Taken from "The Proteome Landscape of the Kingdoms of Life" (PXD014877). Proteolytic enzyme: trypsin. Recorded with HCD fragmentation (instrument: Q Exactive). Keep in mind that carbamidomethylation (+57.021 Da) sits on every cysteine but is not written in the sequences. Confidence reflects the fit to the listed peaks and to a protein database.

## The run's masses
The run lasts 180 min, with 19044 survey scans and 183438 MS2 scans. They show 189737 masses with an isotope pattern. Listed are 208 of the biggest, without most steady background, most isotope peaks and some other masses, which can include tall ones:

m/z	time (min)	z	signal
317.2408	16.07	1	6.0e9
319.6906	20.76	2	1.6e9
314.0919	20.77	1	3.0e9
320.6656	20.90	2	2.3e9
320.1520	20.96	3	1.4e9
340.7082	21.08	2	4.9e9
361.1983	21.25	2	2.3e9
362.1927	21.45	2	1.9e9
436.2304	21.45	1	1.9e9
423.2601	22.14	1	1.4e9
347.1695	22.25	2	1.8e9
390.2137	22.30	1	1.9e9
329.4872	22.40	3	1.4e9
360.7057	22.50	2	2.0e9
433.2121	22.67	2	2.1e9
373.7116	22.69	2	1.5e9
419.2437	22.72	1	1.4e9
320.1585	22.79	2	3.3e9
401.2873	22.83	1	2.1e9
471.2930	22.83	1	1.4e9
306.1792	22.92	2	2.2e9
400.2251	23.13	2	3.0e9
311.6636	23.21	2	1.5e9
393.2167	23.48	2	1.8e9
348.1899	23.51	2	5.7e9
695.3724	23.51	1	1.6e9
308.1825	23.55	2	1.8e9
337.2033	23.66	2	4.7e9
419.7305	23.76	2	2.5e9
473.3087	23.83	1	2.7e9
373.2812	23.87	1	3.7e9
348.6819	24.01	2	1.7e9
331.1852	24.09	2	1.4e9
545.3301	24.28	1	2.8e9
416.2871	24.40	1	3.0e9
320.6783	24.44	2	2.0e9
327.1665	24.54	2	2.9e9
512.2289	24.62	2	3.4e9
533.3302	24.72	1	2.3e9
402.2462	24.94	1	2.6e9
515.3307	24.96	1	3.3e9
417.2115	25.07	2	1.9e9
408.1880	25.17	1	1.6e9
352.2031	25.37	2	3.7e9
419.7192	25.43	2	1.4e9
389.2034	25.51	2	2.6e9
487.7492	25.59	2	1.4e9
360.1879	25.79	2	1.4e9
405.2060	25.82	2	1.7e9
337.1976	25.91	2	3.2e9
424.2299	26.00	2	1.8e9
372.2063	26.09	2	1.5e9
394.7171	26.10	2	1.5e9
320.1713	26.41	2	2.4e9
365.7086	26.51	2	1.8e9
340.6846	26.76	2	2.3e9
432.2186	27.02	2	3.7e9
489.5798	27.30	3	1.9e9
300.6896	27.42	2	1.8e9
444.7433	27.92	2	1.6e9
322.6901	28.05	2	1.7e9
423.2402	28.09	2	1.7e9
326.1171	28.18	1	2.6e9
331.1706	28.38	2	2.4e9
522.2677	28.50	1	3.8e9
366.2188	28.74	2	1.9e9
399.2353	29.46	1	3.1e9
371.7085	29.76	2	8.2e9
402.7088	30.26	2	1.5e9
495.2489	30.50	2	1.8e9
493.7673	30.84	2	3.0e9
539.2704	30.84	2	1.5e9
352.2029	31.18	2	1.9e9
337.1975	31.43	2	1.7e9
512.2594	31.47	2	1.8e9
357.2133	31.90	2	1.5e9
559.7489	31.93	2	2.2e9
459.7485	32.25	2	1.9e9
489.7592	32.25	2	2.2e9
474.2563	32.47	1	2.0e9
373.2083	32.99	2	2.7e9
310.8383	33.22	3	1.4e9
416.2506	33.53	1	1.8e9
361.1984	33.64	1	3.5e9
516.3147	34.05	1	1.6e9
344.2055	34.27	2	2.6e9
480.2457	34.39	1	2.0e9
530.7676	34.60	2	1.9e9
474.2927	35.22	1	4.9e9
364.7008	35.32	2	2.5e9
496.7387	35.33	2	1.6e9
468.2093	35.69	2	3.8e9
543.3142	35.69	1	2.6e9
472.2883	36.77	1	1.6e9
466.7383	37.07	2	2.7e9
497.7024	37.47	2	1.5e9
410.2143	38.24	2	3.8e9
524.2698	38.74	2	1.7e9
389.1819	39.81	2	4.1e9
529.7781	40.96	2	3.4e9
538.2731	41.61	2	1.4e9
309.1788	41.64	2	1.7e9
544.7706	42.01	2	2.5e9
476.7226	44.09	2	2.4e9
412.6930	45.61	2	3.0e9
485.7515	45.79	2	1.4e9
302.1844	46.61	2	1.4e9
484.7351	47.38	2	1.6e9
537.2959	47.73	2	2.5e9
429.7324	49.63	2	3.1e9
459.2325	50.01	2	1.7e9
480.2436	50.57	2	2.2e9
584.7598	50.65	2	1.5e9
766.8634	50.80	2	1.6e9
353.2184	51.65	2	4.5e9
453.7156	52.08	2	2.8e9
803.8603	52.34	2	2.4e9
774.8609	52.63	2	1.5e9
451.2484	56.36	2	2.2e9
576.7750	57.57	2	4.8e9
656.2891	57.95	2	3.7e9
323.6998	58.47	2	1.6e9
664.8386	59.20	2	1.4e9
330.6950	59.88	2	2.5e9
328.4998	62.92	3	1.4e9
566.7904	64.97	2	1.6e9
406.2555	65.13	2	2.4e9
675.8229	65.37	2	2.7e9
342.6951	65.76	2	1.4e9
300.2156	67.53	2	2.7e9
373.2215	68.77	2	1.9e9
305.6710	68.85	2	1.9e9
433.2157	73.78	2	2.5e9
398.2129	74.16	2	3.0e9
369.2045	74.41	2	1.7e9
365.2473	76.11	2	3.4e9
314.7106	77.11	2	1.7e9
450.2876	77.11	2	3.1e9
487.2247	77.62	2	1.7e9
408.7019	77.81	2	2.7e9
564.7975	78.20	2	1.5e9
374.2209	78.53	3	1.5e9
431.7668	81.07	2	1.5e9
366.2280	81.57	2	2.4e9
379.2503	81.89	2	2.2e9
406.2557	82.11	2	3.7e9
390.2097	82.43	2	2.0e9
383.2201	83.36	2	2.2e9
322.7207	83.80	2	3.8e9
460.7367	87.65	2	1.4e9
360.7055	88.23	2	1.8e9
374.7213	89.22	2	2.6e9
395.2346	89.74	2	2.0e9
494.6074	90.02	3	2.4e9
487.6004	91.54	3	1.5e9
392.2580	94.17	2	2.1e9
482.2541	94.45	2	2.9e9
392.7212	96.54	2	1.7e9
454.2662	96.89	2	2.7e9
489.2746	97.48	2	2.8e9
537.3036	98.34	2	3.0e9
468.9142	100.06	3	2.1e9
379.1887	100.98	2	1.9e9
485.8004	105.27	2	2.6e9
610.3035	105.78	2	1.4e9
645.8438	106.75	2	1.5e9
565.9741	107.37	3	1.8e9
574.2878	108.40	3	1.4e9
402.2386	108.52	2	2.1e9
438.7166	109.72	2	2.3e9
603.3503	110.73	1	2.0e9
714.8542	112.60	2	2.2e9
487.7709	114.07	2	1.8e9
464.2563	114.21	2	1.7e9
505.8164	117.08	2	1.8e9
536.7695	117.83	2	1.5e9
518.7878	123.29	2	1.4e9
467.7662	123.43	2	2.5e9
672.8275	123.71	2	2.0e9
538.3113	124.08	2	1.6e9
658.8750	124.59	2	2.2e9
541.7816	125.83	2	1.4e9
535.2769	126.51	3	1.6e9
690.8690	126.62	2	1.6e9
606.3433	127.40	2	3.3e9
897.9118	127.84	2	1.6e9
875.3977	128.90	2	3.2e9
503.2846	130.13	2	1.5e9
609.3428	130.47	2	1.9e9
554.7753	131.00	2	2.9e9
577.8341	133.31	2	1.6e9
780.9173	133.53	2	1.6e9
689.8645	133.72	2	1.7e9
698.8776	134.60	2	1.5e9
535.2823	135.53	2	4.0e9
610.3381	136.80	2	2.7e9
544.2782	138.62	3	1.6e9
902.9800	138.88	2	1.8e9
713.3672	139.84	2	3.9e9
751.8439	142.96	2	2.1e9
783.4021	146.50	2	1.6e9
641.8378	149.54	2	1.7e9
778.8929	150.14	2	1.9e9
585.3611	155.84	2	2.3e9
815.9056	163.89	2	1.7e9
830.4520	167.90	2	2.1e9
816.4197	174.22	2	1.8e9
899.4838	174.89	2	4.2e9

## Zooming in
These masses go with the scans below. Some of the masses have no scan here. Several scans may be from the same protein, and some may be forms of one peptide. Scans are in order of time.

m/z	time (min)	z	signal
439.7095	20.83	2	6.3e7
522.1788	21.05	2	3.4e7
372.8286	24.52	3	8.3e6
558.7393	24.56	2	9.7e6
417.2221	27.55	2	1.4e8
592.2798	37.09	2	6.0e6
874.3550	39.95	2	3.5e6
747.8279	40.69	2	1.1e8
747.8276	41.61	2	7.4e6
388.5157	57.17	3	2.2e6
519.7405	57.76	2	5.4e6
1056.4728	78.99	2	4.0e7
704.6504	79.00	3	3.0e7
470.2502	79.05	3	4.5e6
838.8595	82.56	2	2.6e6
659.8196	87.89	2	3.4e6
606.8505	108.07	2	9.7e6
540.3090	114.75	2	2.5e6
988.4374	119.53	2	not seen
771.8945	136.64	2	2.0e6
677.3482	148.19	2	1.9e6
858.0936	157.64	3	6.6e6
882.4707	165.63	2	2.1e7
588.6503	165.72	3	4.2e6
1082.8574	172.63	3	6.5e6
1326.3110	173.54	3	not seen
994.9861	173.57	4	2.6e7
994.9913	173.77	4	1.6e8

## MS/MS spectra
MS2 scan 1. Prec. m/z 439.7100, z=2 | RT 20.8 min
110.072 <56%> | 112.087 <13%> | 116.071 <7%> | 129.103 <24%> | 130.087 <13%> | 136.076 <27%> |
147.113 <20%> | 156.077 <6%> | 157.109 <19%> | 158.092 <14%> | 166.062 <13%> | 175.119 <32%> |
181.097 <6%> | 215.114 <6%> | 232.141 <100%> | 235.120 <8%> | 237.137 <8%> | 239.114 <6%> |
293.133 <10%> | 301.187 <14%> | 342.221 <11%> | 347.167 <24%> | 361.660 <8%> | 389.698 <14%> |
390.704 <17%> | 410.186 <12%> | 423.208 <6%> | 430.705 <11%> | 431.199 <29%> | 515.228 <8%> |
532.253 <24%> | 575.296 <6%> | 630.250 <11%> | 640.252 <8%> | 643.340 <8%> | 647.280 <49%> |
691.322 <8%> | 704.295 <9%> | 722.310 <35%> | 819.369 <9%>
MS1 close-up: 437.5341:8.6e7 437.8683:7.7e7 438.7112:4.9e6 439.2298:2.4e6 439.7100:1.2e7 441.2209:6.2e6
Marked peaks: {"y1": 175.119, "y2": 232.141, "y3": 347.167, "y6": 722.310, "y6(2+)": 361.660, "b4": 532.253, "b5": 647.280, "b6": 704.295, "y1-H2O": 157.109, "y1-NH3": 158.092, "y2-NH3": 215.114, "b2-NH3": 237.137, "b4-NH3": 515.228, "b5-NH3": 630.250, "precursor-H2O(2+)": 430.705, "precursor-NH3(2+)": 431.199, "imm. R-NH3": 112.087, "imm. Y": 136.076}
Suggested sequence: RPYDDGR
Reliability: 0.98
Protein: Scaffold attachment factor B2 (SAFB2, A0A8V1AD39)

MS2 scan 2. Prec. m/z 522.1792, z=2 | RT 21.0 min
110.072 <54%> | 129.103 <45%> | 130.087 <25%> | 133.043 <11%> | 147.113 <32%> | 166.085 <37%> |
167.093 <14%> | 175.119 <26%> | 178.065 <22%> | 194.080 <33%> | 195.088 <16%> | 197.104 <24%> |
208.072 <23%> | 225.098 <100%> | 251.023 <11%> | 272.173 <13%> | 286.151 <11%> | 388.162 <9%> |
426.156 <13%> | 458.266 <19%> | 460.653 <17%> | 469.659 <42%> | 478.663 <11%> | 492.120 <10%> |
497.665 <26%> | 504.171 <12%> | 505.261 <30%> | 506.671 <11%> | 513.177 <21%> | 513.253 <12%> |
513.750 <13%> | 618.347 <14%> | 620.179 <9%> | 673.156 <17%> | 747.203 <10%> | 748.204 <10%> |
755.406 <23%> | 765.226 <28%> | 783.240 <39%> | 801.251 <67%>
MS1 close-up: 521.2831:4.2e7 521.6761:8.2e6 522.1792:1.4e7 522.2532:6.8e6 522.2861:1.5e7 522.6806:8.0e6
Marked peaks: none
Suggested sequence: no confident match

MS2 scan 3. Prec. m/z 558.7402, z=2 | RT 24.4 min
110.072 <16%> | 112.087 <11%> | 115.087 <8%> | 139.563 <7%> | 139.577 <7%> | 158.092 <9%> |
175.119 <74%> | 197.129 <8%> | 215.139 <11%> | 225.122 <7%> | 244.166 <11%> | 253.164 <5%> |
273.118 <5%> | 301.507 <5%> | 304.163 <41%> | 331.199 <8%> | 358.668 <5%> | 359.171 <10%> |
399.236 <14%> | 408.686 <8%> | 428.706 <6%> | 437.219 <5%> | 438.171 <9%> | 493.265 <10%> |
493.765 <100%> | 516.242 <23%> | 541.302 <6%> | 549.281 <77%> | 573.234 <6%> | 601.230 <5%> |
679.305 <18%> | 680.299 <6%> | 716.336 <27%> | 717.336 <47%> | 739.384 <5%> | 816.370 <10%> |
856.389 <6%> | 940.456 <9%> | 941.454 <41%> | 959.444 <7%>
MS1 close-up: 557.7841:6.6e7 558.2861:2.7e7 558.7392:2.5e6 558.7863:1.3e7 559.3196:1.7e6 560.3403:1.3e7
Marked peaks: {"y1": 175.119, "y2": 304.163, "y4": 516.242, "y5": 679.305, "y6": 816.370, "y6(2+)": 408.686, "b4": 438.171, "b5": 601.230, "y1-NH3": 158.092, "a3": 273.118, "imm. H": 110.072, "imm. R-NH3": 112.087}
Suggested sequence: DGQHYPDER
Reliability: 0.85
Protein: Scaffold attachment factor B2 (SAFB2, A0A8V1AD39)

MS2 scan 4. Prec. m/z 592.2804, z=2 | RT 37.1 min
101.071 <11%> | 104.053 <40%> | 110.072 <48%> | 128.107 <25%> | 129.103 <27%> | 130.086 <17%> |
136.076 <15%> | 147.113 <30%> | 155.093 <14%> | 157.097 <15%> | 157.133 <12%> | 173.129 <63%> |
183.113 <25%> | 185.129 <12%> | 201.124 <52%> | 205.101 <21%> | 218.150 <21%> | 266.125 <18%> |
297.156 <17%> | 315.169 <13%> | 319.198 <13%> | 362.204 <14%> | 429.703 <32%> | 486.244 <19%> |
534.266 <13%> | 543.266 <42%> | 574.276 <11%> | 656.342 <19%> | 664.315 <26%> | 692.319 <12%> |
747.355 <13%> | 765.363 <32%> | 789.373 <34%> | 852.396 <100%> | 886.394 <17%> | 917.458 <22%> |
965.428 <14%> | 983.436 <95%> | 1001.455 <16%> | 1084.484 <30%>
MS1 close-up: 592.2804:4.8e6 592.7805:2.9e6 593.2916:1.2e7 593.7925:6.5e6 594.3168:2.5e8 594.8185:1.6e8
Marked peaks: {"y1": 147.113, "y3": 319.198, "y6": 664.315, "y7": 765.363, "y8": 852.396, "y9": 983.436, "y10": 1084.484, "b2": 201.124, "y1-H2O": 129.103, "y1-NH3": 130.086, "y7-H2O": 747.355, "y9-H2O": 965.428, "b2-H2O": 183.113, "a2": 173.129, "imm. M": 104.053}
Suggested sequence: VTMSTSEEATK
Reliability: 0.99
Protein: Scaffold attachment factor B2 (SAFB2, A0A8V1AD39)

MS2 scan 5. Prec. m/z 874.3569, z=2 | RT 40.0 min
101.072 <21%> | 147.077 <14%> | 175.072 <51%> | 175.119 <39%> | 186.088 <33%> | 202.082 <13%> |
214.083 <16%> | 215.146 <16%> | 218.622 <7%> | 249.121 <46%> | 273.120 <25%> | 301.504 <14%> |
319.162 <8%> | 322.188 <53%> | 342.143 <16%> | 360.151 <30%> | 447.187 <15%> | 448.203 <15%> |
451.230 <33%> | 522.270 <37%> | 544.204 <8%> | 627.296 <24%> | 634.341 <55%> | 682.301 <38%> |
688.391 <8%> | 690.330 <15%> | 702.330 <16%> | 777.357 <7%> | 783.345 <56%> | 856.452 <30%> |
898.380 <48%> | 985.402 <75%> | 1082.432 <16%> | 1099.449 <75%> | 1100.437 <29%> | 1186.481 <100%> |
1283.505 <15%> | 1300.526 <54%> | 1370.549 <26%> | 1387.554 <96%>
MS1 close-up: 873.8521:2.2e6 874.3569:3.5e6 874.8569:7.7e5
Marked peaks: {"y1": 175.119, "y2": 322.188, "y3": 451.230, "y4": 522.270, "y5": 682.301, "y6": 783.345, "y7": 898.380, "y8": 985.402, "y9": 1099.449, "y10": 1186.481, "y11": 1300.526, "y12": 1387.554, "b2": 175.072, "b4": 360.151, "b5": 447.187, "y9-NH3": 1082.432, "y11-NH3": 1283.505, "b3-H2O": 214.083, "b4-H2O": 342.143, "b6-NH3": 544.204, "a2": 147.077, "internal-GQ": 186.088, "internal-SN": 202.082, "internal-SGQ": 273.120, "imm. Q": 101.072}
Suggested sequence: SSGQSNSNSDTCAEFR isolated at M+1
Reliability: 0.99
Protein: Integrin beta-1-binding protein 1 (ITGB1BP1, A0A8V0XJW8)

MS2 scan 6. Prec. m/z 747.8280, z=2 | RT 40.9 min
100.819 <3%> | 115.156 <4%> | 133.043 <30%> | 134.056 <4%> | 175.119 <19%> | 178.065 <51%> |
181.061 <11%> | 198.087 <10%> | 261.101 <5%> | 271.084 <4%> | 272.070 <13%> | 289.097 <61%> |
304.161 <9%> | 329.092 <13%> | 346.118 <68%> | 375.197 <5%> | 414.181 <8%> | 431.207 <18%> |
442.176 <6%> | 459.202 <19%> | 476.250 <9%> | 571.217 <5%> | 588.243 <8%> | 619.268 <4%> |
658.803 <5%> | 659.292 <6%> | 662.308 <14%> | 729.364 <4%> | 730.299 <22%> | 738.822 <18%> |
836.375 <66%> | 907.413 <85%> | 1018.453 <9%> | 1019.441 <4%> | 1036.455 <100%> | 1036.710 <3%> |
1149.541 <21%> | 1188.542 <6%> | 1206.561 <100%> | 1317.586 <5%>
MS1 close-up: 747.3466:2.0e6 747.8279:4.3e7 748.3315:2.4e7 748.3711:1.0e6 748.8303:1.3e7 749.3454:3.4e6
Marked peaks: {"y1": 175.119, "y2": 304.161, "y3": 375.197, "y4": 476.250, "y6": 662.308, "y8": 836.375, "y9": 907.413, "y10": 1036.455, "y11": 1149.541, "y12": 1206.561, "b2": 289.097, "b3": 346.118, "b4": 459.202, "b5": 588.243, "y10-H2O": 1018.453, "y12-H2O": 1188.542, "y13-NH3": 1317.586, "y13-H2O(2+)": 658.803, "b2-H2O": 271.084, "b2-NH3": 272.070, "b3-NH3": 329.092, "b4-NH3": 442.176, "b5-NH3": 571.217, "a1": 133.043, "a2": 261.101, "a4": 431.207, "precursor-H2O(2+)": 738.822}
Suggested sequence: CQGLEASSGETAER
Reliability: 0.99
Protein: Scaffold attachment factor B2 (SAFB2, A0A8V1AD39)

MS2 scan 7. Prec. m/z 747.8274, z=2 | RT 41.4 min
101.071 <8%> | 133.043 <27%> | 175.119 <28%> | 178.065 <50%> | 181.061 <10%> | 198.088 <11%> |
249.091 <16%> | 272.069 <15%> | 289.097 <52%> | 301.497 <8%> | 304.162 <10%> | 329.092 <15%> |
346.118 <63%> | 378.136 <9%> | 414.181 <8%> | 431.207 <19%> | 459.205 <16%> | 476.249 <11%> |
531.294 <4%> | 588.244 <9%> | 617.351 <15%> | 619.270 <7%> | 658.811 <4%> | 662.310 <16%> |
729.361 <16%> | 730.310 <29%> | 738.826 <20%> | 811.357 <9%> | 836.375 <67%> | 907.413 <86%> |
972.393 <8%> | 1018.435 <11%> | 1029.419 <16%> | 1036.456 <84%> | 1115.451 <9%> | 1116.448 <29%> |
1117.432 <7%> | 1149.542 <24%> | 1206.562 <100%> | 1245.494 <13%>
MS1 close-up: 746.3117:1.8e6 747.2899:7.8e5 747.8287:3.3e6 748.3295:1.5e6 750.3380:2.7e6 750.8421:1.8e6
Same precursor as scan 6. Shared peaks include scan 6's y2, y4, y6, y8, y9, y10, y11 and y12.
Marked peaks: {"y1": 175.119, "y2": 304.162, "y4": 476.249, "y6": 662.310, "y8": 836.375, "y9": 907.413, "y10": 1036.456, "y11": 1149.542, "y12": 1206.562, "b2": 289.097, "b3": 346.118, "b4": 459.205, "b5": 588.244, "y13-H2O(2+)": 658.811, "b2-NH3": 272.069, "b3-NH3": 329.092, "a1": 133.043, "a4": 431.207, "precursor-H2O(2+)": 738.826, "imm. Q": 101.071}
Suggested sequence: CQGLEASSGETAER
Reliability: 0.99
Protein: Scaffold attachment factor B2 (SAFB2, A0A8V1AD39)

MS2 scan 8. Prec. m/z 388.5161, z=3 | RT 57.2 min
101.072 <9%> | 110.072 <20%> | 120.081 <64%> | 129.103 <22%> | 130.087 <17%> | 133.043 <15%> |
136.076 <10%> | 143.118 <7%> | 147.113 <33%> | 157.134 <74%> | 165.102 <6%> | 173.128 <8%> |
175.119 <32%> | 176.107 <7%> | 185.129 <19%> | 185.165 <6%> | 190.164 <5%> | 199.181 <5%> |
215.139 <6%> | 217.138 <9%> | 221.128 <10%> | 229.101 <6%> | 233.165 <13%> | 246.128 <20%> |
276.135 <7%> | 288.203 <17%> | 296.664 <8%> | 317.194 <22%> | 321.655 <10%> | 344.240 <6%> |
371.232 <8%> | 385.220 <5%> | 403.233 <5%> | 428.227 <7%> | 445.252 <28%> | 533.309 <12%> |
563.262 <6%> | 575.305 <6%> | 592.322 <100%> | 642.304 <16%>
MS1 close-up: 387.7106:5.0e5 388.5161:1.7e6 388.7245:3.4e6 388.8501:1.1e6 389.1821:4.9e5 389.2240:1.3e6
Marked peaks: {"y1": 147.113, "y3": 385.220, "y5": 642.304, "y5(2+)": 321.655, "y1-H2O": 129.103, "y1-NH3": 130.087, "a1": 133.043, "a2": 246.128, "imm. H": 110.072, "imm. F": 120.081}
Suggested sequence: CLFTPCHTK
Reliability: 0.90
Protein: Hydroxyacylglutathione hydrolase-like protein (HAGHL, Q5ZLY2)

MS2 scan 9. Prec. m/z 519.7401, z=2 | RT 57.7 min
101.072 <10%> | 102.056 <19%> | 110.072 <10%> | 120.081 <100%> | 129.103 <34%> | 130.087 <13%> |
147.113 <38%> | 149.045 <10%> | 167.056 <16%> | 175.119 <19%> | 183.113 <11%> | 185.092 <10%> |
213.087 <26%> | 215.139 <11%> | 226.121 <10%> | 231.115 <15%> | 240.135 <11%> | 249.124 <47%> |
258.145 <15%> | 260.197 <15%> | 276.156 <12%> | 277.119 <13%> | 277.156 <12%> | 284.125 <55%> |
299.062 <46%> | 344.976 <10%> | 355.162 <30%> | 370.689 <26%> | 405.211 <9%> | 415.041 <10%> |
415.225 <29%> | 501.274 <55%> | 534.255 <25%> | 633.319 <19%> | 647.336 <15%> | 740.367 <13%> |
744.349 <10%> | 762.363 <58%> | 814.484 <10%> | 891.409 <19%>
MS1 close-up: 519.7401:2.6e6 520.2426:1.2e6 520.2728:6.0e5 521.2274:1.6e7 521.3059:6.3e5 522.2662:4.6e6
Marked peaks: {"y1": 175.119, "y3": 405.211, "y4": 534.255, "y5": 633.319, "y6": 762.363, "b2": 277.119, "y6-H2O": 744.349, "y7-H2O": 891.409, "a1": 102.056, "a2": 249.124, "imm. F": 120.081}
Suggested sequence: EFEVETER
Reliability: 0.90
Not ruled out: FEPSNSTEK (0.10)
Protein: Colorectal mutant cancer protein (MCC, P23508, Homo sapiens)

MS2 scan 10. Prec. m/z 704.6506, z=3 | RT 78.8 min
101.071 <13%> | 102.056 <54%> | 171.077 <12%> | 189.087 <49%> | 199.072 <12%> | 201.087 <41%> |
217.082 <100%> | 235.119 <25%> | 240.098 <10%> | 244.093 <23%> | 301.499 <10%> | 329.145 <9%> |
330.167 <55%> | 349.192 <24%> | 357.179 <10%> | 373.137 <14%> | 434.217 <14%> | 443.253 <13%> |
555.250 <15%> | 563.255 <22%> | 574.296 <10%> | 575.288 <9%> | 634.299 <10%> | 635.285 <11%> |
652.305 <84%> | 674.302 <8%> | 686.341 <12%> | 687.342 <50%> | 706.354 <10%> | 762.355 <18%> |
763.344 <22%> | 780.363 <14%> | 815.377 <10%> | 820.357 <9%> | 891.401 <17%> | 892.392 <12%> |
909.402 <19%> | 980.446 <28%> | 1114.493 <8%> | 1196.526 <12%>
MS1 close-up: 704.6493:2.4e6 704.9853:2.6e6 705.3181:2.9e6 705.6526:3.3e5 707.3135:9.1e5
Marked peaks: {"y5": 555.250, "y6": 652.305, "y7": 780.363, "y8": 909.402, "y9": 980.446, "y11": 1196.526, "b2": 217.082, "b3": 330.167, "b4": 443.253, "b6": 686.341, "b7": 815.377, "y2-H2O": 201.087, "y3-H2O": 329.145, "y6-H2O": 634.299, "y6-NH3": 635.285, "y7-H2O": 762.355, "y7-NH3": 763.344, "y8-H2O": 891.401, "y8-NH3": 892.392, "b2-H2O": 199.072, "b10-H2O": 1114.493, "a2": 189.087, "internal-PH": 235.119, "internal-NE": 244.093, "internal-LNE": 357.179, "internal-NEE": 373.137, "internal-QPHA": 434.217, "internal-PHAQE": 563.255, "imm. Q": 101.071, "imm. E": 102.056}
Suggested sequence: SELLNEETSEAEQPHAQEA
Reliability: 0.99
Protein: Scaffold attachment factor B2 (SAFB2, A0A8V1AD39)

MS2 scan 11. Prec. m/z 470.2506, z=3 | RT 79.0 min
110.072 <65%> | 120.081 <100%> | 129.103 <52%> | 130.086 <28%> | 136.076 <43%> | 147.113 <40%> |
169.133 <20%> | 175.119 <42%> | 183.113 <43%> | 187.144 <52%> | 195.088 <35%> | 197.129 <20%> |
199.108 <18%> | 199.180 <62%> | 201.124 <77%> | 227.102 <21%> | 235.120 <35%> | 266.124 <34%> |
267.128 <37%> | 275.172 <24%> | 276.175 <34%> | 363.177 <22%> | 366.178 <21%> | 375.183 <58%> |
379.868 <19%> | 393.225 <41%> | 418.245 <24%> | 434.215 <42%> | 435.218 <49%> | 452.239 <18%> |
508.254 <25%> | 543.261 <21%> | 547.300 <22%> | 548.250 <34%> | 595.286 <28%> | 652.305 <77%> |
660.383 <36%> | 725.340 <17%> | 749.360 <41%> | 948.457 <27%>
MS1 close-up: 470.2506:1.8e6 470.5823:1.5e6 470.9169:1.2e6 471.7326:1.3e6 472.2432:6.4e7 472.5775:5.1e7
Marked peaks: {"y1": 175.119, "y3": 393.225, "y4": 508.254, "y5": 595.286, "y6": 652.305, "y7": 749.360, "y7(2+)": 375.183, "y10": 948.457, "y11(2+)": 543.261, "b7": 660.383, "y7-H2O(2+)": 366.178, "a2": 199.180, "internal-HG": 195.088, "internal-PH": 235.120, "internal-HGA": 266.124, "internal-PHGA": 363.177, "internal-PHGAA": 434.215, "imm. H": 110.072, "imm. F": 120.081}
Suggested sequence: LLPHGAAPGSDAFR
Reliability: 0.99
Protein: Phosphoinositide phospholipase C (PIBPPDD4L, A0A8V0ZSL8)

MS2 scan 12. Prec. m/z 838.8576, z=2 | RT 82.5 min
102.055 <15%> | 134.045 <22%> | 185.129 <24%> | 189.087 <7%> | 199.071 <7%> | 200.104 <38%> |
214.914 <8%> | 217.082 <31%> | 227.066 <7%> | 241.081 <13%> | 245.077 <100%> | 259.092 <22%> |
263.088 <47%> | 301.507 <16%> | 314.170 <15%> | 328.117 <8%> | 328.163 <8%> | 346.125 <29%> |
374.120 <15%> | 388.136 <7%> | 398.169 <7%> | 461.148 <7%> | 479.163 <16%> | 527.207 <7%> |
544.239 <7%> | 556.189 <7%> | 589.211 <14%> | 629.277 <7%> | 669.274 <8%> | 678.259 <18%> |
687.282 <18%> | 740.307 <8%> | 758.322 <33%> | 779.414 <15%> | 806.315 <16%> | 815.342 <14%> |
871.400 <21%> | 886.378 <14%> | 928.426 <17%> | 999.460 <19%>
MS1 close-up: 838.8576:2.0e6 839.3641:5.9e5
Marked peaks: {"y1": 134.045, "y2": 263.088, "y4": 479.163, "y6": 678.259, "y8": 806.315, "b2": 185.129, "b3": 314.170, "b6": 687.282, "b7": 758.322, "b8": 871.400, "b9": 928.426, "b10": 999.460, "y2-H2O": 245.077, "y3-H2O": 374.120, "y4-H2O": 461.148, "y5-H2O": 589.211, "b6-H2O": 669.274, "b7-H2O": 740.307, "internal-SE-CO": 189.087, "internal-SE-H2O": 199.071, "internal-AQ": 200.104, "internal-SE": 217.082, "internal-EE-H2O": 241.081, "internal-EE": 259.092, "internal-GAAQ": 328.163, "internal-SEE": 346.125, "internal-EEE": 388.136, "imm. E": 102.055}
Suggested sequence: LAEEEDALGAAQSEED
Reliability: 0.99
Protein: Scaffold attachment factor B2 (SAFB2, A0A8V1AD39)

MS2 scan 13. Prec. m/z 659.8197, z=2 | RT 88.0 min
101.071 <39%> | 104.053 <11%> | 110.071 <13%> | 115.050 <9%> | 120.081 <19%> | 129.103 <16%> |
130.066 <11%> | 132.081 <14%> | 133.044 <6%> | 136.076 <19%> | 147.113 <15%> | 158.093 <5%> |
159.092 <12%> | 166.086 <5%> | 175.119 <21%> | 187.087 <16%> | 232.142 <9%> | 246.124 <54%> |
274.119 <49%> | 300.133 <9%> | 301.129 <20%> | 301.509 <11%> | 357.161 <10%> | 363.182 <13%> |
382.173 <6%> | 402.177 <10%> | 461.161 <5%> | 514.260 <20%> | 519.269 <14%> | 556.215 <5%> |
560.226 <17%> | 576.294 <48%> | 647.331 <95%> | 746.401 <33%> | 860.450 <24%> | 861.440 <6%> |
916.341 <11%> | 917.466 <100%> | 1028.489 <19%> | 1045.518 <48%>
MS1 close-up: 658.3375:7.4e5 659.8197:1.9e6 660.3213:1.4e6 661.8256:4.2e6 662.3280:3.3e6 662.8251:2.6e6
Marked peaks: {"y1": 175.119, "y2": 232.142, "y3": 363.182, "y5": 519.269, "y6": 576.294, "y7": 647.331, "y8": 746.401, "y9": 860.450, "y10": 917.466, "y11": 1045.518, "b2": 274.119, "b3": 402.177, "y1-NH3": 158.093, "y11-NH3": 1028.489, "b5-NH3": 556.215, "a2": 246.124, "internal-GG": 115.050, "internal-QGN": 300.133, "imm. Q": 101.071, "imm. M": 104.053, "imm. W": 159.092}
Suggested sequence: SWQGNVAGGVMGR
Reliability: 0.99
Protein: Scaffold attachment factor B2 (SAFB2, A0A8V1AD39)

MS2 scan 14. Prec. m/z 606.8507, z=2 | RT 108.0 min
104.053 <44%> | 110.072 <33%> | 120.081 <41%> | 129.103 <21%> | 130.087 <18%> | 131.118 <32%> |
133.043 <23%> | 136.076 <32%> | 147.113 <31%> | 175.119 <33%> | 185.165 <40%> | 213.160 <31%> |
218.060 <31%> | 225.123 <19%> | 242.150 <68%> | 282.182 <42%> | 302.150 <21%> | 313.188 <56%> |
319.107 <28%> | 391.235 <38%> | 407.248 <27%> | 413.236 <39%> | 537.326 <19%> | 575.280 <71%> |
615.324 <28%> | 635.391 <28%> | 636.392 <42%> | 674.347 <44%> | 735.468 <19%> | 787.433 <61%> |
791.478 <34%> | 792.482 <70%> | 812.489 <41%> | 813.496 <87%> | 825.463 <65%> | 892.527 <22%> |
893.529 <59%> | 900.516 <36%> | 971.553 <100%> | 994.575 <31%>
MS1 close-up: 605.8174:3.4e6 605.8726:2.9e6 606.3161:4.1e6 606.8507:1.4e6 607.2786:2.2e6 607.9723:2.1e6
Marked peaks: {"y1": 175.119, "y5": 575.280, "y6": 674.347, "y7": 787.433, "y8": 900.516, "y9": 971.553, "b2": 242.150, "b3": 313.188, "b2-NH3": 225.123}
Suggested sequence: LQALLVPDSTR
Reliability: 0.99
Protein: Phosphoinositide phospholipase C (PIBPPDD4L, A0A8V0ZSL8)

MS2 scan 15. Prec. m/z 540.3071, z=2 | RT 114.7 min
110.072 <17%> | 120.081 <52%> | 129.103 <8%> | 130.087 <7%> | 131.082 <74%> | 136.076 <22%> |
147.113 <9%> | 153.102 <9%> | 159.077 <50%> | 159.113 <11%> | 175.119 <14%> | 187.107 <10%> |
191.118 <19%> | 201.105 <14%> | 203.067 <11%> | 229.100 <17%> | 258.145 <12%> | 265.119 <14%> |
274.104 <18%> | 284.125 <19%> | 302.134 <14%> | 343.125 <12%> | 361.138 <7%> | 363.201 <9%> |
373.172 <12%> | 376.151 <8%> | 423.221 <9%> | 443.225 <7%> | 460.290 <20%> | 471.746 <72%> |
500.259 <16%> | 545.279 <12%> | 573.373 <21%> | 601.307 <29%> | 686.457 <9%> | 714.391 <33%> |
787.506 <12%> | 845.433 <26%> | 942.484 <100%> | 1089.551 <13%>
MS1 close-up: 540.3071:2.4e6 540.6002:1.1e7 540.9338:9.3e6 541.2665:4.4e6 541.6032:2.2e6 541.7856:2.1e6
Marked peaks: {"y1": 175.119, "y4": 460.290, "y5": 573.373, "y6": 686.457, "y7": 787.506, "b3-H2O": 376.151, "a2": 265.119, "imm. Y": 136.076}
Suggested sequence: EYTLILTAR
Reliability: 0.90
Protein: Phosphoinositide phospholipase C (PIBPPDD4L, A0A8V0ZSL8)

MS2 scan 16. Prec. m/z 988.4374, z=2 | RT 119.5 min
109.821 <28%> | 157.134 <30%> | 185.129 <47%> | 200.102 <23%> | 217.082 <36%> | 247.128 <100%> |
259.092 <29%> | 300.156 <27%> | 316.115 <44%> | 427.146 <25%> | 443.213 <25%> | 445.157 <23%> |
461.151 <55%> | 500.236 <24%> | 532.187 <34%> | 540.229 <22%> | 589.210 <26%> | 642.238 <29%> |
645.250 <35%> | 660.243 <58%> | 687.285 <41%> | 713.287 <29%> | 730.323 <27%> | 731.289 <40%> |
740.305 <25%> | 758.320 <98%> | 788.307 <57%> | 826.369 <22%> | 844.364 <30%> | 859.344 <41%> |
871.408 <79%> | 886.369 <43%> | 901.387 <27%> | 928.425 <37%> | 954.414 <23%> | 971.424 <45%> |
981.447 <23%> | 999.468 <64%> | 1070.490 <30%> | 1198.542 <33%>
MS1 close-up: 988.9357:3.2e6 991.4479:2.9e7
Relative to scan 12, this peptide measures about 299.16 Da heavier. Shared peaks include scan 12's b2, b6, b7, b8, b9 and b10.
Marked peaks: {"y2": 247.128, "b2": 185.129, "b4": 443.213, "b6": 687.285, "b7": 758.320, "b8": 871.408, "b9": 928.425, "b10": 999.468, "b11": 1070.490, "b12": 1198.542, "y3-H2O": 300.156, "b7-H2O": 740.305, "b10-H2O": 981.447, "a2": 157.134, "a7": 730.323, "internal-AQ": 200.102, "internal-SE": 217.082, "internal-EE": 259.092, "internal-EDA": 316.115, "internal-EEDA": 445.157, "internal-SEED": 461.151}
Suggested sequence: LAEEEDALGAAQSEEDALD
Reliability: 0.99
Protein: Scaffold attachment factor B2 (SAFB2, A0A8V1AD39)

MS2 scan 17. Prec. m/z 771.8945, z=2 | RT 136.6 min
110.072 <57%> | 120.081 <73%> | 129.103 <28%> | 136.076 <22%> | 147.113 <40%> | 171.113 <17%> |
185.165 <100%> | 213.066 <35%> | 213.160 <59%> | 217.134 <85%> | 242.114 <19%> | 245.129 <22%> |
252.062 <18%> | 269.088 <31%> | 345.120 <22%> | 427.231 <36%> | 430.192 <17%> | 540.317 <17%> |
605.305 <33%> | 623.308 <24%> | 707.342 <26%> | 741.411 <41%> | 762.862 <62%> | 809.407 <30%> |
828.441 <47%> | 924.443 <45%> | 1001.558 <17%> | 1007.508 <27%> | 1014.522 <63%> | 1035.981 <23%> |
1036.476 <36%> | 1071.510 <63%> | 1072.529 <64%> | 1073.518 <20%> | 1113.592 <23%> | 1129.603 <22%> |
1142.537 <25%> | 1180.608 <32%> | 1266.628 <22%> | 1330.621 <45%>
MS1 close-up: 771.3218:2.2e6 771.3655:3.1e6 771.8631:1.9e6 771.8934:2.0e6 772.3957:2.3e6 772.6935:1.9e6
Marked peaks: {"y1": 147.113, "y5": 623.308, "y7": 809.407, "y8": 924.443, "y9": 1071.510, "y10": 1142.537, "y12": 1330.621, "b2": 213.160, "b11": 1180.608, "y1-H2O": 129.103, "y5-H2O": 605.305, "y9-CH4SO": 1007.508, "y12-CH4SO": 1266.628, "a2": 185.165, "imm. F": 120.081}
Suggested sequence: VLSTAFDSVLM[Oxidation]SEK
Reliability: 0.90
Protein: Integrin beta-1-binding protein 1 (ITGB1BP1, A0A8V0XJW8)

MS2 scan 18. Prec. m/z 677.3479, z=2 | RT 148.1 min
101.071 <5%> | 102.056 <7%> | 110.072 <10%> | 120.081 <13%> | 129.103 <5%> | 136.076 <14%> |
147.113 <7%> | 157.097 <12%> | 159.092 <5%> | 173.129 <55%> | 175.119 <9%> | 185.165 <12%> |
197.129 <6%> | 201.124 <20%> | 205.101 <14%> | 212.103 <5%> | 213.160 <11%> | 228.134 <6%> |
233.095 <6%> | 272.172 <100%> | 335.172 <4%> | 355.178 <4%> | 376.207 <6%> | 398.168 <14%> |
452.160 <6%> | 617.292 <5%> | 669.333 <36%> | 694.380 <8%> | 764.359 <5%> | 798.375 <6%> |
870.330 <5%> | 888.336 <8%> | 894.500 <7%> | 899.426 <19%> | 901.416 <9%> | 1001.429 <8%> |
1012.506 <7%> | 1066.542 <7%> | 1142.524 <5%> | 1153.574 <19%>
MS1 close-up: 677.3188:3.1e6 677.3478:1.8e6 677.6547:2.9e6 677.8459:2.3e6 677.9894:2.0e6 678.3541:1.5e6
Marked peaks: {"y1": 147.113, "y6": 694.380, "y8": 894.500, "y10": 1066.542, "y11": 1153.574, "b2": 201.124, "y1-H2O": 129.103, "a2": 173.129, "imm. F": 120.081}
Suggested sequence: SLSGDSLTDFLAK
Reliability: 0.90
Protein: G1/S-specific cyclin-D2 (CCND2, P49706)

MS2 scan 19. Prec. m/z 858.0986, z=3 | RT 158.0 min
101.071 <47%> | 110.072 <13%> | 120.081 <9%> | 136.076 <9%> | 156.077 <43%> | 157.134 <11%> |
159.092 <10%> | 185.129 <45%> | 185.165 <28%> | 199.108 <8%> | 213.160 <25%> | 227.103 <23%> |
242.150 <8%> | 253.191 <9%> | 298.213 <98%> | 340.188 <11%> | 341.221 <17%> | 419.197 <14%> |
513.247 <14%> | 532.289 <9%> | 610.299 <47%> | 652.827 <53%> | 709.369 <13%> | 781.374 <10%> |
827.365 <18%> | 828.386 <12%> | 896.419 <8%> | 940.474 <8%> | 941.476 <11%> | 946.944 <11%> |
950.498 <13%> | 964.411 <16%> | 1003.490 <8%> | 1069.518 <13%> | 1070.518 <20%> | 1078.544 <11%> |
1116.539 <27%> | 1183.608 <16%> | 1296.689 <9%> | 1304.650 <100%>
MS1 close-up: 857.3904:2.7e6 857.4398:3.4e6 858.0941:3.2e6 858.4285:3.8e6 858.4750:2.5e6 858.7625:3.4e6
Marked peaks: {"y1": 156.077, "y4": 513.247, "y5": 610.299, "y8": 964.411, "y15(2+)": 896.419, "y16(2+)": 946.944, "y17(2+)": 1003.490, "y19(2+)": 1116.539, "b2": 213.160, "b3": 341.221, "a2": 185.165, "internal-PEL": 340.188, "imm. Q": 101.071, "imm. H": 110.072, "imm. Y": 136.076, "imm. W": 159.092}
Suggested sequence: VLQPELTATNIEWIHGCPPPYH
Reliability: 0.90
Protein: Cytochrome c oxidase subunit 1 (MT-CO1, P18943)

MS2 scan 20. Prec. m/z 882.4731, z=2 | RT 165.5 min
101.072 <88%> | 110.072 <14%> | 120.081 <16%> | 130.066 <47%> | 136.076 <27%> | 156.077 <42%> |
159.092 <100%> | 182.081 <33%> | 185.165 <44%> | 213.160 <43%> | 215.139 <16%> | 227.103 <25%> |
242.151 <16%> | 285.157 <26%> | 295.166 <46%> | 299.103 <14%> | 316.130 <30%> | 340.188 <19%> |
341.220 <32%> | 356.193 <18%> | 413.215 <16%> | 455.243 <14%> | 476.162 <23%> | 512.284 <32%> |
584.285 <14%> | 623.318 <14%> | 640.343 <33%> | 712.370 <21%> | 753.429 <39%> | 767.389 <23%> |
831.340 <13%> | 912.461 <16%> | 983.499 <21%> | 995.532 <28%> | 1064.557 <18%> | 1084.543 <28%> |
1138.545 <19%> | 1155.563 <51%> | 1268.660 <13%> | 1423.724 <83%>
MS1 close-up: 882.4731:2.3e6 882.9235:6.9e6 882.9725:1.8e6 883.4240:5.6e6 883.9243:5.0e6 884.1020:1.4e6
Relative to scan 19, the neutral mass is about 808.34 Da lighter. Recurring here: scan 19's b2, b3 and y1. Shifted by that mass, divided by the ion's charge: that scan's y19(2+) to 712.370 (y12(2+) here).
Marked peaks: {"y1": 156.077, "y3": 455.243, "y4": 584.285, "y7": 912.461, "y8": 983.499, "y9": 1084.543, "y12": 1423.724, "y12(2+)": 712.370, "b2": 213.160, "b3": 341.220, "y13-H2O(2+)": 767.389, "a2": 185.165, "internal-LT": 215.139, "internal-PE": 227.103, "internal-LQ": 242.151, "internal-EW": 316.130, "internal-PEL": 340.188, "imm. Q": 101.072, "imm. H": 110.072, "imm. W": 159.092}
Suggested sequence: VLQPELTATNIEWIH
Reliability: 0.99
Protein: Cytochrome c oxidase subunit 1 (MT-CO1, P18943)

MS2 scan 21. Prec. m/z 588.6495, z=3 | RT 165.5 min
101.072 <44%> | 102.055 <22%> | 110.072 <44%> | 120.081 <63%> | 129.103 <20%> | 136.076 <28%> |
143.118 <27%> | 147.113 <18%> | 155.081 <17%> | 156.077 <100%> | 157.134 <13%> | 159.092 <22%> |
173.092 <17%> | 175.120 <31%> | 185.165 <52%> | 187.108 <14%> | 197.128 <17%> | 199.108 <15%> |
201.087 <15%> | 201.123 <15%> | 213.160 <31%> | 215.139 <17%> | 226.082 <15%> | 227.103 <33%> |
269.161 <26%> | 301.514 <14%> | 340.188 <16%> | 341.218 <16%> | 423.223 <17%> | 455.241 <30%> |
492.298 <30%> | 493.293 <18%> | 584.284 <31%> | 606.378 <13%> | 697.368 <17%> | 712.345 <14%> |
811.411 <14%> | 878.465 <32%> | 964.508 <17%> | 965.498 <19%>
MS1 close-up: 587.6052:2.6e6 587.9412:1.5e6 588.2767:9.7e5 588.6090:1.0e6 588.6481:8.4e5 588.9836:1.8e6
Same neutral mass as scan 20, at another charge and at about the same time. Recurring here: that scan's b2, b3, y1, y3 and y4.
Marked peaks: {"y1": 156.077, "y2": 269.161, "y3": 455.241, "y4": 584.284, "y5": 697.368, "y6": 811.411, "b2": 213.160, "b3": 341.218, "a2": 185.165, "internal-TA-H2O": 155.081, "internal-TA": 173.092, "internal-LT-H2O": 197.128, "internal-PE-CO": 199.108, "internal-LT": 215.139, "internal-PE": 227.103, "internal-PEL": 340.188, "imm. Q": 101.072, "imm. E": 102.055, "imm. H": 110.072, "imm. W": 159.092}
Suggested sequence: VLQPELTATNIEWIH
Reliability: 0.99
Protein: Cytochrome c oxidase subunit 1 (MT-CO1, P18943)

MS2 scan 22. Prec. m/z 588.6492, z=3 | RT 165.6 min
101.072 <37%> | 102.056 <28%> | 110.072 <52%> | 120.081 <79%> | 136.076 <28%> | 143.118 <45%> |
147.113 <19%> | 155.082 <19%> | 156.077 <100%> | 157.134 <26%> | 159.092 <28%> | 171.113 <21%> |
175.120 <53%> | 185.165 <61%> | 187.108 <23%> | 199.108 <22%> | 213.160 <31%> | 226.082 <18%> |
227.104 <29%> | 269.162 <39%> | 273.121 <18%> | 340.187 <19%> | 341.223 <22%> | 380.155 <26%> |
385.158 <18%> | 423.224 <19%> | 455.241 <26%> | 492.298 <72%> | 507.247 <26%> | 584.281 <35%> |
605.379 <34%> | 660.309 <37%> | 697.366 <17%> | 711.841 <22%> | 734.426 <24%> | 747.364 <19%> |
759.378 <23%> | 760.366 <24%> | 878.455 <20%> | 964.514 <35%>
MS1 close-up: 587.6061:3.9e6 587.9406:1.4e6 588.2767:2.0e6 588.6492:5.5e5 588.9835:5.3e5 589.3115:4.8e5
Same precursor as scan 21 and at about the same time. The peaks in common include that scan's b2, b3, y1, y2, y3, y4 and y5.
Marked peaks: {"y1": 156.077, "y2": 269.162, "y3": 455.241, "y4": 584.281, "y5": 697.366, "b2": 213.160, "b3": 341.223, "y5-H2O(2+)": 340.187, "a2": 185.165, "imm. Q": 101.072, "imm. E": 102.056, "imm. H": 110.072, "imm. W": 159.092}
Suggested sequence: VLQPELTATNIEWIH
Reliability: 0.99
Protein: Cytochrome c oxidase subunit 1 (MT-CO1, P18943)

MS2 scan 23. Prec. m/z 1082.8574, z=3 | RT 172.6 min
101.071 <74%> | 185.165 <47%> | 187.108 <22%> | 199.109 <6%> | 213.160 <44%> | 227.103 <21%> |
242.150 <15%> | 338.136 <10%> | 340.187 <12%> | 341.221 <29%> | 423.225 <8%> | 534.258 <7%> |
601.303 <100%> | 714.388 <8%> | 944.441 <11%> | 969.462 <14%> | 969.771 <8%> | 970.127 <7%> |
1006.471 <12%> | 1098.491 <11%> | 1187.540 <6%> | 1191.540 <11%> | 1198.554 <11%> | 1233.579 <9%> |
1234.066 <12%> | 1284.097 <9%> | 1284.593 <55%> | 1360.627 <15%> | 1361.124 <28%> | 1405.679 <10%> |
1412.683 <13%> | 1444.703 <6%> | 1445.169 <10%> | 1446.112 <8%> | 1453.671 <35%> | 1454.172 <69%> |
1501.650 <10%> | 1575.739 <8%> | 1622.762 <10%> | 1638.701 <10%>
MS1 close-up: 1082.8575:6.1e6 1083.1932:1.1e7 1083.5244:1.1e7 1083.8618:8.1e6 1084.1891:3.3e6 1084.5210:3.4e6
Compared with scan 19, the neutral mass is about 674.28 Da heavier. Recurring here: that scan's b2 and b3. Shifted by that mass, divided by the ion's charge: that scan's y4 to 1187.540 (y10 here), y5 to 1284.593 (y11 here), y8 to 1638.701 (y14 here), y15(2+) to 1233.579 (y21(2+) here), y16(2+) to 1284.097 (y22(2+) here).
Marked peaks: {"y2": 187.108, "y10": 1187.540, "y11": 1284.593, "y13": 1501.650, "y14": 1638.701, "y21(2+)": 1233.579, "y22(2+)": 1284.097, "y25(2+)": 1453.671, "y25(3+)": 969.462, "b2": 213.160, "b3": 341.221, "y25-NH3(2+)": 1445.169, "a2": 185.165, "internal-PEL": 340.187, "imm. Q": 101.071, "y25(2+)+i": 1454.172}
Suggested sequence: VLQPELTATNIEWIHGCPPPYHTFEEPA
Reliability: 0.90
Protein: Cytochrome c oxidase subunit 1 (MT-CO1, P18943)

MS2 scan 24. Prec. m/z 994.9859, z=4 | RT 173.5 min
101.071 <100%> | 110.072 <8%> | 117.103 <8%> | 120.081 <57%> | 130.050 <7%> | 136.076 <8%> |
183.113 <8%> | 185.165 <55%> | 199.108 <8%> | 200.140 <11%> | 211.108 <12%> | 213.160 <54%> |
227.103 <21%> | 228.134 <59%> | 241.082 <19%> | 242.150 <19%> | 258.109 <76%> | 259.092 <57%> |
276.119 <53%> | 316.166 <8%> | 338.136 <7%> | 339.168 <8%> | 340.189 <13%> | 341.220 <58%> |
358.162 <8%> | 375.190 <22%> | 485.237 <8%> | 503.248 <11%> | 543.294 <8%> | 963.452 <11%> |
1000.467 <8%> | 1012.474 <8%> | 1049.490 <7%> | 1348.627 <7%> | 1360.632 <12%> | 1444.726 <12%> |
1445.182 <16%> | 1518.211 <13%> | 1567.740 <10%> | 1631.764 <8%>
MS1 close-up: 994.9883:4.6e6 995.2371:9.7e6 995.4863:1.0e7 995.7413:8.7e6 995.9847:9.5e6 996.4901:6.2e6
Marked peaks: {"y2": 276.119, "y3": 375.190, "y4": 503.248, "b2": 213.160, "b3": 341.220, "y1-H2O": 130.050, "y2-H2O": 258.109, "y2-NH3": 259.092, "y3-NH3": 358.162, "y4-H2O": 485.237, "a2": 185.165, "internal-PE-CO": 199.108, "internal-NI-CO": 200.140, "internal-PE": 227.103, "internal-NI": 228.134, "internal-LQ": 242.150, "internal-PAF": 316.166, "internal-PEL": 340.189, "internal-PAFVQ": 543.294, "imm. Q": 101.071, "imm. H": 110.072, "imm. F": 120.081, "imm. Y": 136.076}
Suggested sequence: VLQPELTATNIEWIHGCPPPYHTFEEPAFVQVQE
Reliability: 0.60
Protein: Cytochrome c oxidase subunit 1 (MT-CO1, P18943), if the peptide is right

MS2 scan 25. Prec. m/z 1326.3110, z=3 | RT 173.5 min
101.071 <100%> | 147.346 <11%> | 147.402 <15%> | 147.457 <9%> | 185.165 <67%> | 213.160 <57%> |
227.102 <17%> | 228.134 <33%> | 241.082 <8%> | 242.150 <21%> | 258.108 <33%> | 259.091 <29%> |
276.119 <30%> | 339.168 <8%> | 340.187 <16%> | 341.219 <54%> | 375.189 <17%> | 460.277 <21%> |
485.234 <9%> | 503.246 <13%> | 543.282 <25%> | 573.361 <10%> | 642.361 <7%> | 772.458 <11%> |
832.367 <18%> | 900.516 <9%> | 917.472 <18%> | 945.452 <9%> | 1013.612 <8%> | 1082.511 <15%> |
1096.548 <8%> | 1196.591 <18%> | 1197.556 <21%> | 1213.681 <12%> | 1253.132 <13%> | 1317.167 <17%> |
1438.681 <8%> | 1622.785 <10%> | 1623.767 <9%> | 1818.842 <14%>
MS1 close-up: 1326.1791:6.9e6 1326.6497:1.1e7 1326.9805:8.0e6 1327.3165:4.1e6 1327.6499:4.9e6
Compared with scan 23, the neutral mass is about 730.36 Da heavier. Recurring here: that scan's b2 and b3. Shifted by that mass: scan 23's y2 to 917.472 (y8 here).
Marked peaks: {"y2": 276.119, "y3": 375.189, "y4": 503.246, "y8": 917.472, "b2": 213.160, "b3": 341.219, "y2-H2O": 258.108, "y2-NH3": 259.091, "y4-H2O": 485.234, "a2": 185.165, "internal-PE": 227.102, "internal-NI": 228.134, "internal-LQ": 242.150, "internal-PEL": 340.187, "internal-PAFVQV": 642.361, "imm. Q": 101.071}
Suggested sequence: VLQPELTATNIEWIHGCPPPYHTFEEPAFVQVQE
Reliability: 0.60
Protein: Cytochrome c oxidase subunit 1 (MT-CO1, P18943), if the peptide is right

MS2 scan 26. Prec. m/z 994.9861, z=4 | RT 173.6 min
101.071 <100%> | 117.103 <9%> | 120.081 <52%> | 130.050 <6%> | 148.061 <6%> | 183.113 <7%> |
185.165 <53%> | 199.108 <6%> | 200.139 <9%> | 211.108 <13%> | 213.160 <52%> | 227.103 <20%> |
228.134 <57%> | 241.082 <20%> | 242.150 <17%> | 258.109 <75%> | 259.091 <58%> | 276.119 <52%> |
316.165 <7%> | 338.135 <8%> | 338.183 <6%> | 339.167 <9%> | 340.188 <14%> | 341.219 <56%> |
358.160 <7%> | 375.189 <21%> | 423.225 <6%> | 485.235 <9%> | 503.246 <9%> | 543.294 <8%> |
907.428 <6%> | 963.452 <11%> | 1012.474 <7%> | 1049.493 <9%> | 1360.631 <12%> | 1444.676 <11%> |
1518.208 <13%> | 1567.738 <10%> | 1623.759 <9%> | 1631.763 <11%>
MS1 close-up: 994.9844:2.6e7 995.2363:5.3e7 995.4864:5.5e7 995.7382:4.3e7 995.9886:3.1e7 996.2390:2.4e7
Marked peaks: {"y1": 148.061, "y2": 276.119, "y3": 375.189, "y4": 503.246, "b2": 213.160, "b3": 341.219, "y1-H2O": 130.050, "y2-H2O": 258.109, "y2-NH3": 259.091, "y3-NH3": 358.160, "y4-H2O": 485.235, "a2": 185.165, "internal-PE-CO": 199.108, "internal-NI-CO": 200.139, "internal-PE": 227.103, "internal-NI": 228.134, "internal-LQ": 242.150, "internal-PAF": 316.165, "internal-PEL": 340.188, "internal-PAFVQ": 543.294, "imm. Q": 101.071, "imm. F": 120.081}
Suggested sequence: VLQPELTATNIEWIHGCPPPYHTFEEPAFVQVQE
Reliability: 0.60
Protein: Cytochrome c oxidase subunit 1 (MT-CO1, P18943), if the peptide is right

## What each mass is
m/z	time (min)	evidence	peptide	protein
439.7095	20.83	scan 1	RPYDDGR	SAFB2
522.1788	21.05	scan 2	unassigned	-
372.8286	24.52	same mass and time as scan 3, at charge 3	DGQHYPDER	SAFB2
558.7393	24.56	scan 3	DGQHYPDER	SAFB2
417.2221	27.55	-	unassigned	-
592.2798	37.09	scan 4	VTMSTSEEATK	SAFB2
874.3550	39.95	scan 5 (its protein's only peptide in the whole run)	SSGQSNSNSDTCAEFR isolated at M+1	ITGB1BP1 (rests on one peptide)
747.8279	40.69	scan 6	CQGLEASSGETAER	SAFB2
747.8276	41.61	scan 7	CQGLEASSGETAER	SAFB2
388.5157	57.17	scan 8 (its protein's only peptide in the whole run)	CLFTPCHTK	HAGHL (rests on one peptide)
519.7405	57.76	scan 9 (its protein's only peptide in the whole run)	EFEVETER	MCC (rests on one peptide)
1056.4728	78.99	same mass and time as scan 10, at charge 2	SELLNEETSEAEQPHAQEA	SAFB2
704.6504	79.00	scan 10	SELLNEETSEAEQPHAQEA	SAFB2
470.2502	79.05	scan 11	LLPHGAAPGSDAFR	PIBPPDD4L
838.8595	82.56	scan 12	LAEEEDALGAAQSEED	SAFB2
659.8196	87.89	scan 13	SWQGNVAGGVMGR	SAFB2
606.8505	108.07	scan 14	LQALLVPDSTR	PIBPPDD4L
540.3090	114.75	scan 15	EYTLILTAR	PIBPPDD4L
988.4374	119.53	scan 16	LAEEEDALGAAQSEEDALD	SAFB2
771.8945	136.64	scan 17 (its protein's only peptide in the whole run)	VLSTAFDSVLM[Oxidation]SEK	ITGB1BP1 (rests on one peptide)
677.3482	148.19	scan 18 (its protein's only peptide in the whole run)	SLSGDSLTDFLAK	CCND2 (rests on one peptide)
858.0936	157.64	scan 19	VLQPELTATNIEWIHGCPPPYH	MT-CO1
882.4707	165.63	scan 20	VLQPELTATNIEWIH	MT-CO1
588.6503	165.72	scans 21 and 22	VLQPELTATNIEWIH	MT-CO1
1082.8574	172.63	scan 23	VLQPELTATNIEWIHGCPPPYHTFEEPA	MT-CO1
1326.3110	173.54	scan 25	VLQPELTATNIEWIHGCPPPYHTFEEPAFVQVQE (uncertain)	MT-CO1, if the peptide is right
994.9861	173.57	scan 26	VLQPELTATNIEWIHGCPPPYHTFEEPAFVQVQE (uncertain)	MT-CO1, if the peptide is right
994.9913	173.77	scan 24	VLQPELTATNIEWIHGCPPPYHTFEEPAFVQVQE (uncertain)	MT-CO1, if the peptide is right

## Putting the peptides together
- Scans 1, 3, 4, 6, 7, 10, 12, 13 and 16: 8 peptides of Scaffold attachment factor B2 (SAFB2, A0A8V1AD39). These scans cover residues 252-270, 279-297, 349-362, 475-485, 753-759, 816-824 and 878-890 of its 960 residues.
- Scans 5 and 17: 2 peptides of Integrin beta-1-binding protein 1 (ITGB1BP1, A0A8V0XJW8). These scans cover residues 49-64 and 186-199 of its 200 residues.
- Scans 11, 14 and 15: 3 peptides of Phosphoinositide phospholipase C (PIBPPDD4L, A0A8V0ZSL8). These scans cover residues 77-90, 249-259 and 371-379 of its 1457 residues.
- Scans 19, 20, 21, 22 and 23: 3 peptides of Cytochrome c oxidase subunit 1 (MT-CO1, P18943). These scans cover residues 482-509 of its 515 residues. Scans 24, 25 and 26 may belong here too.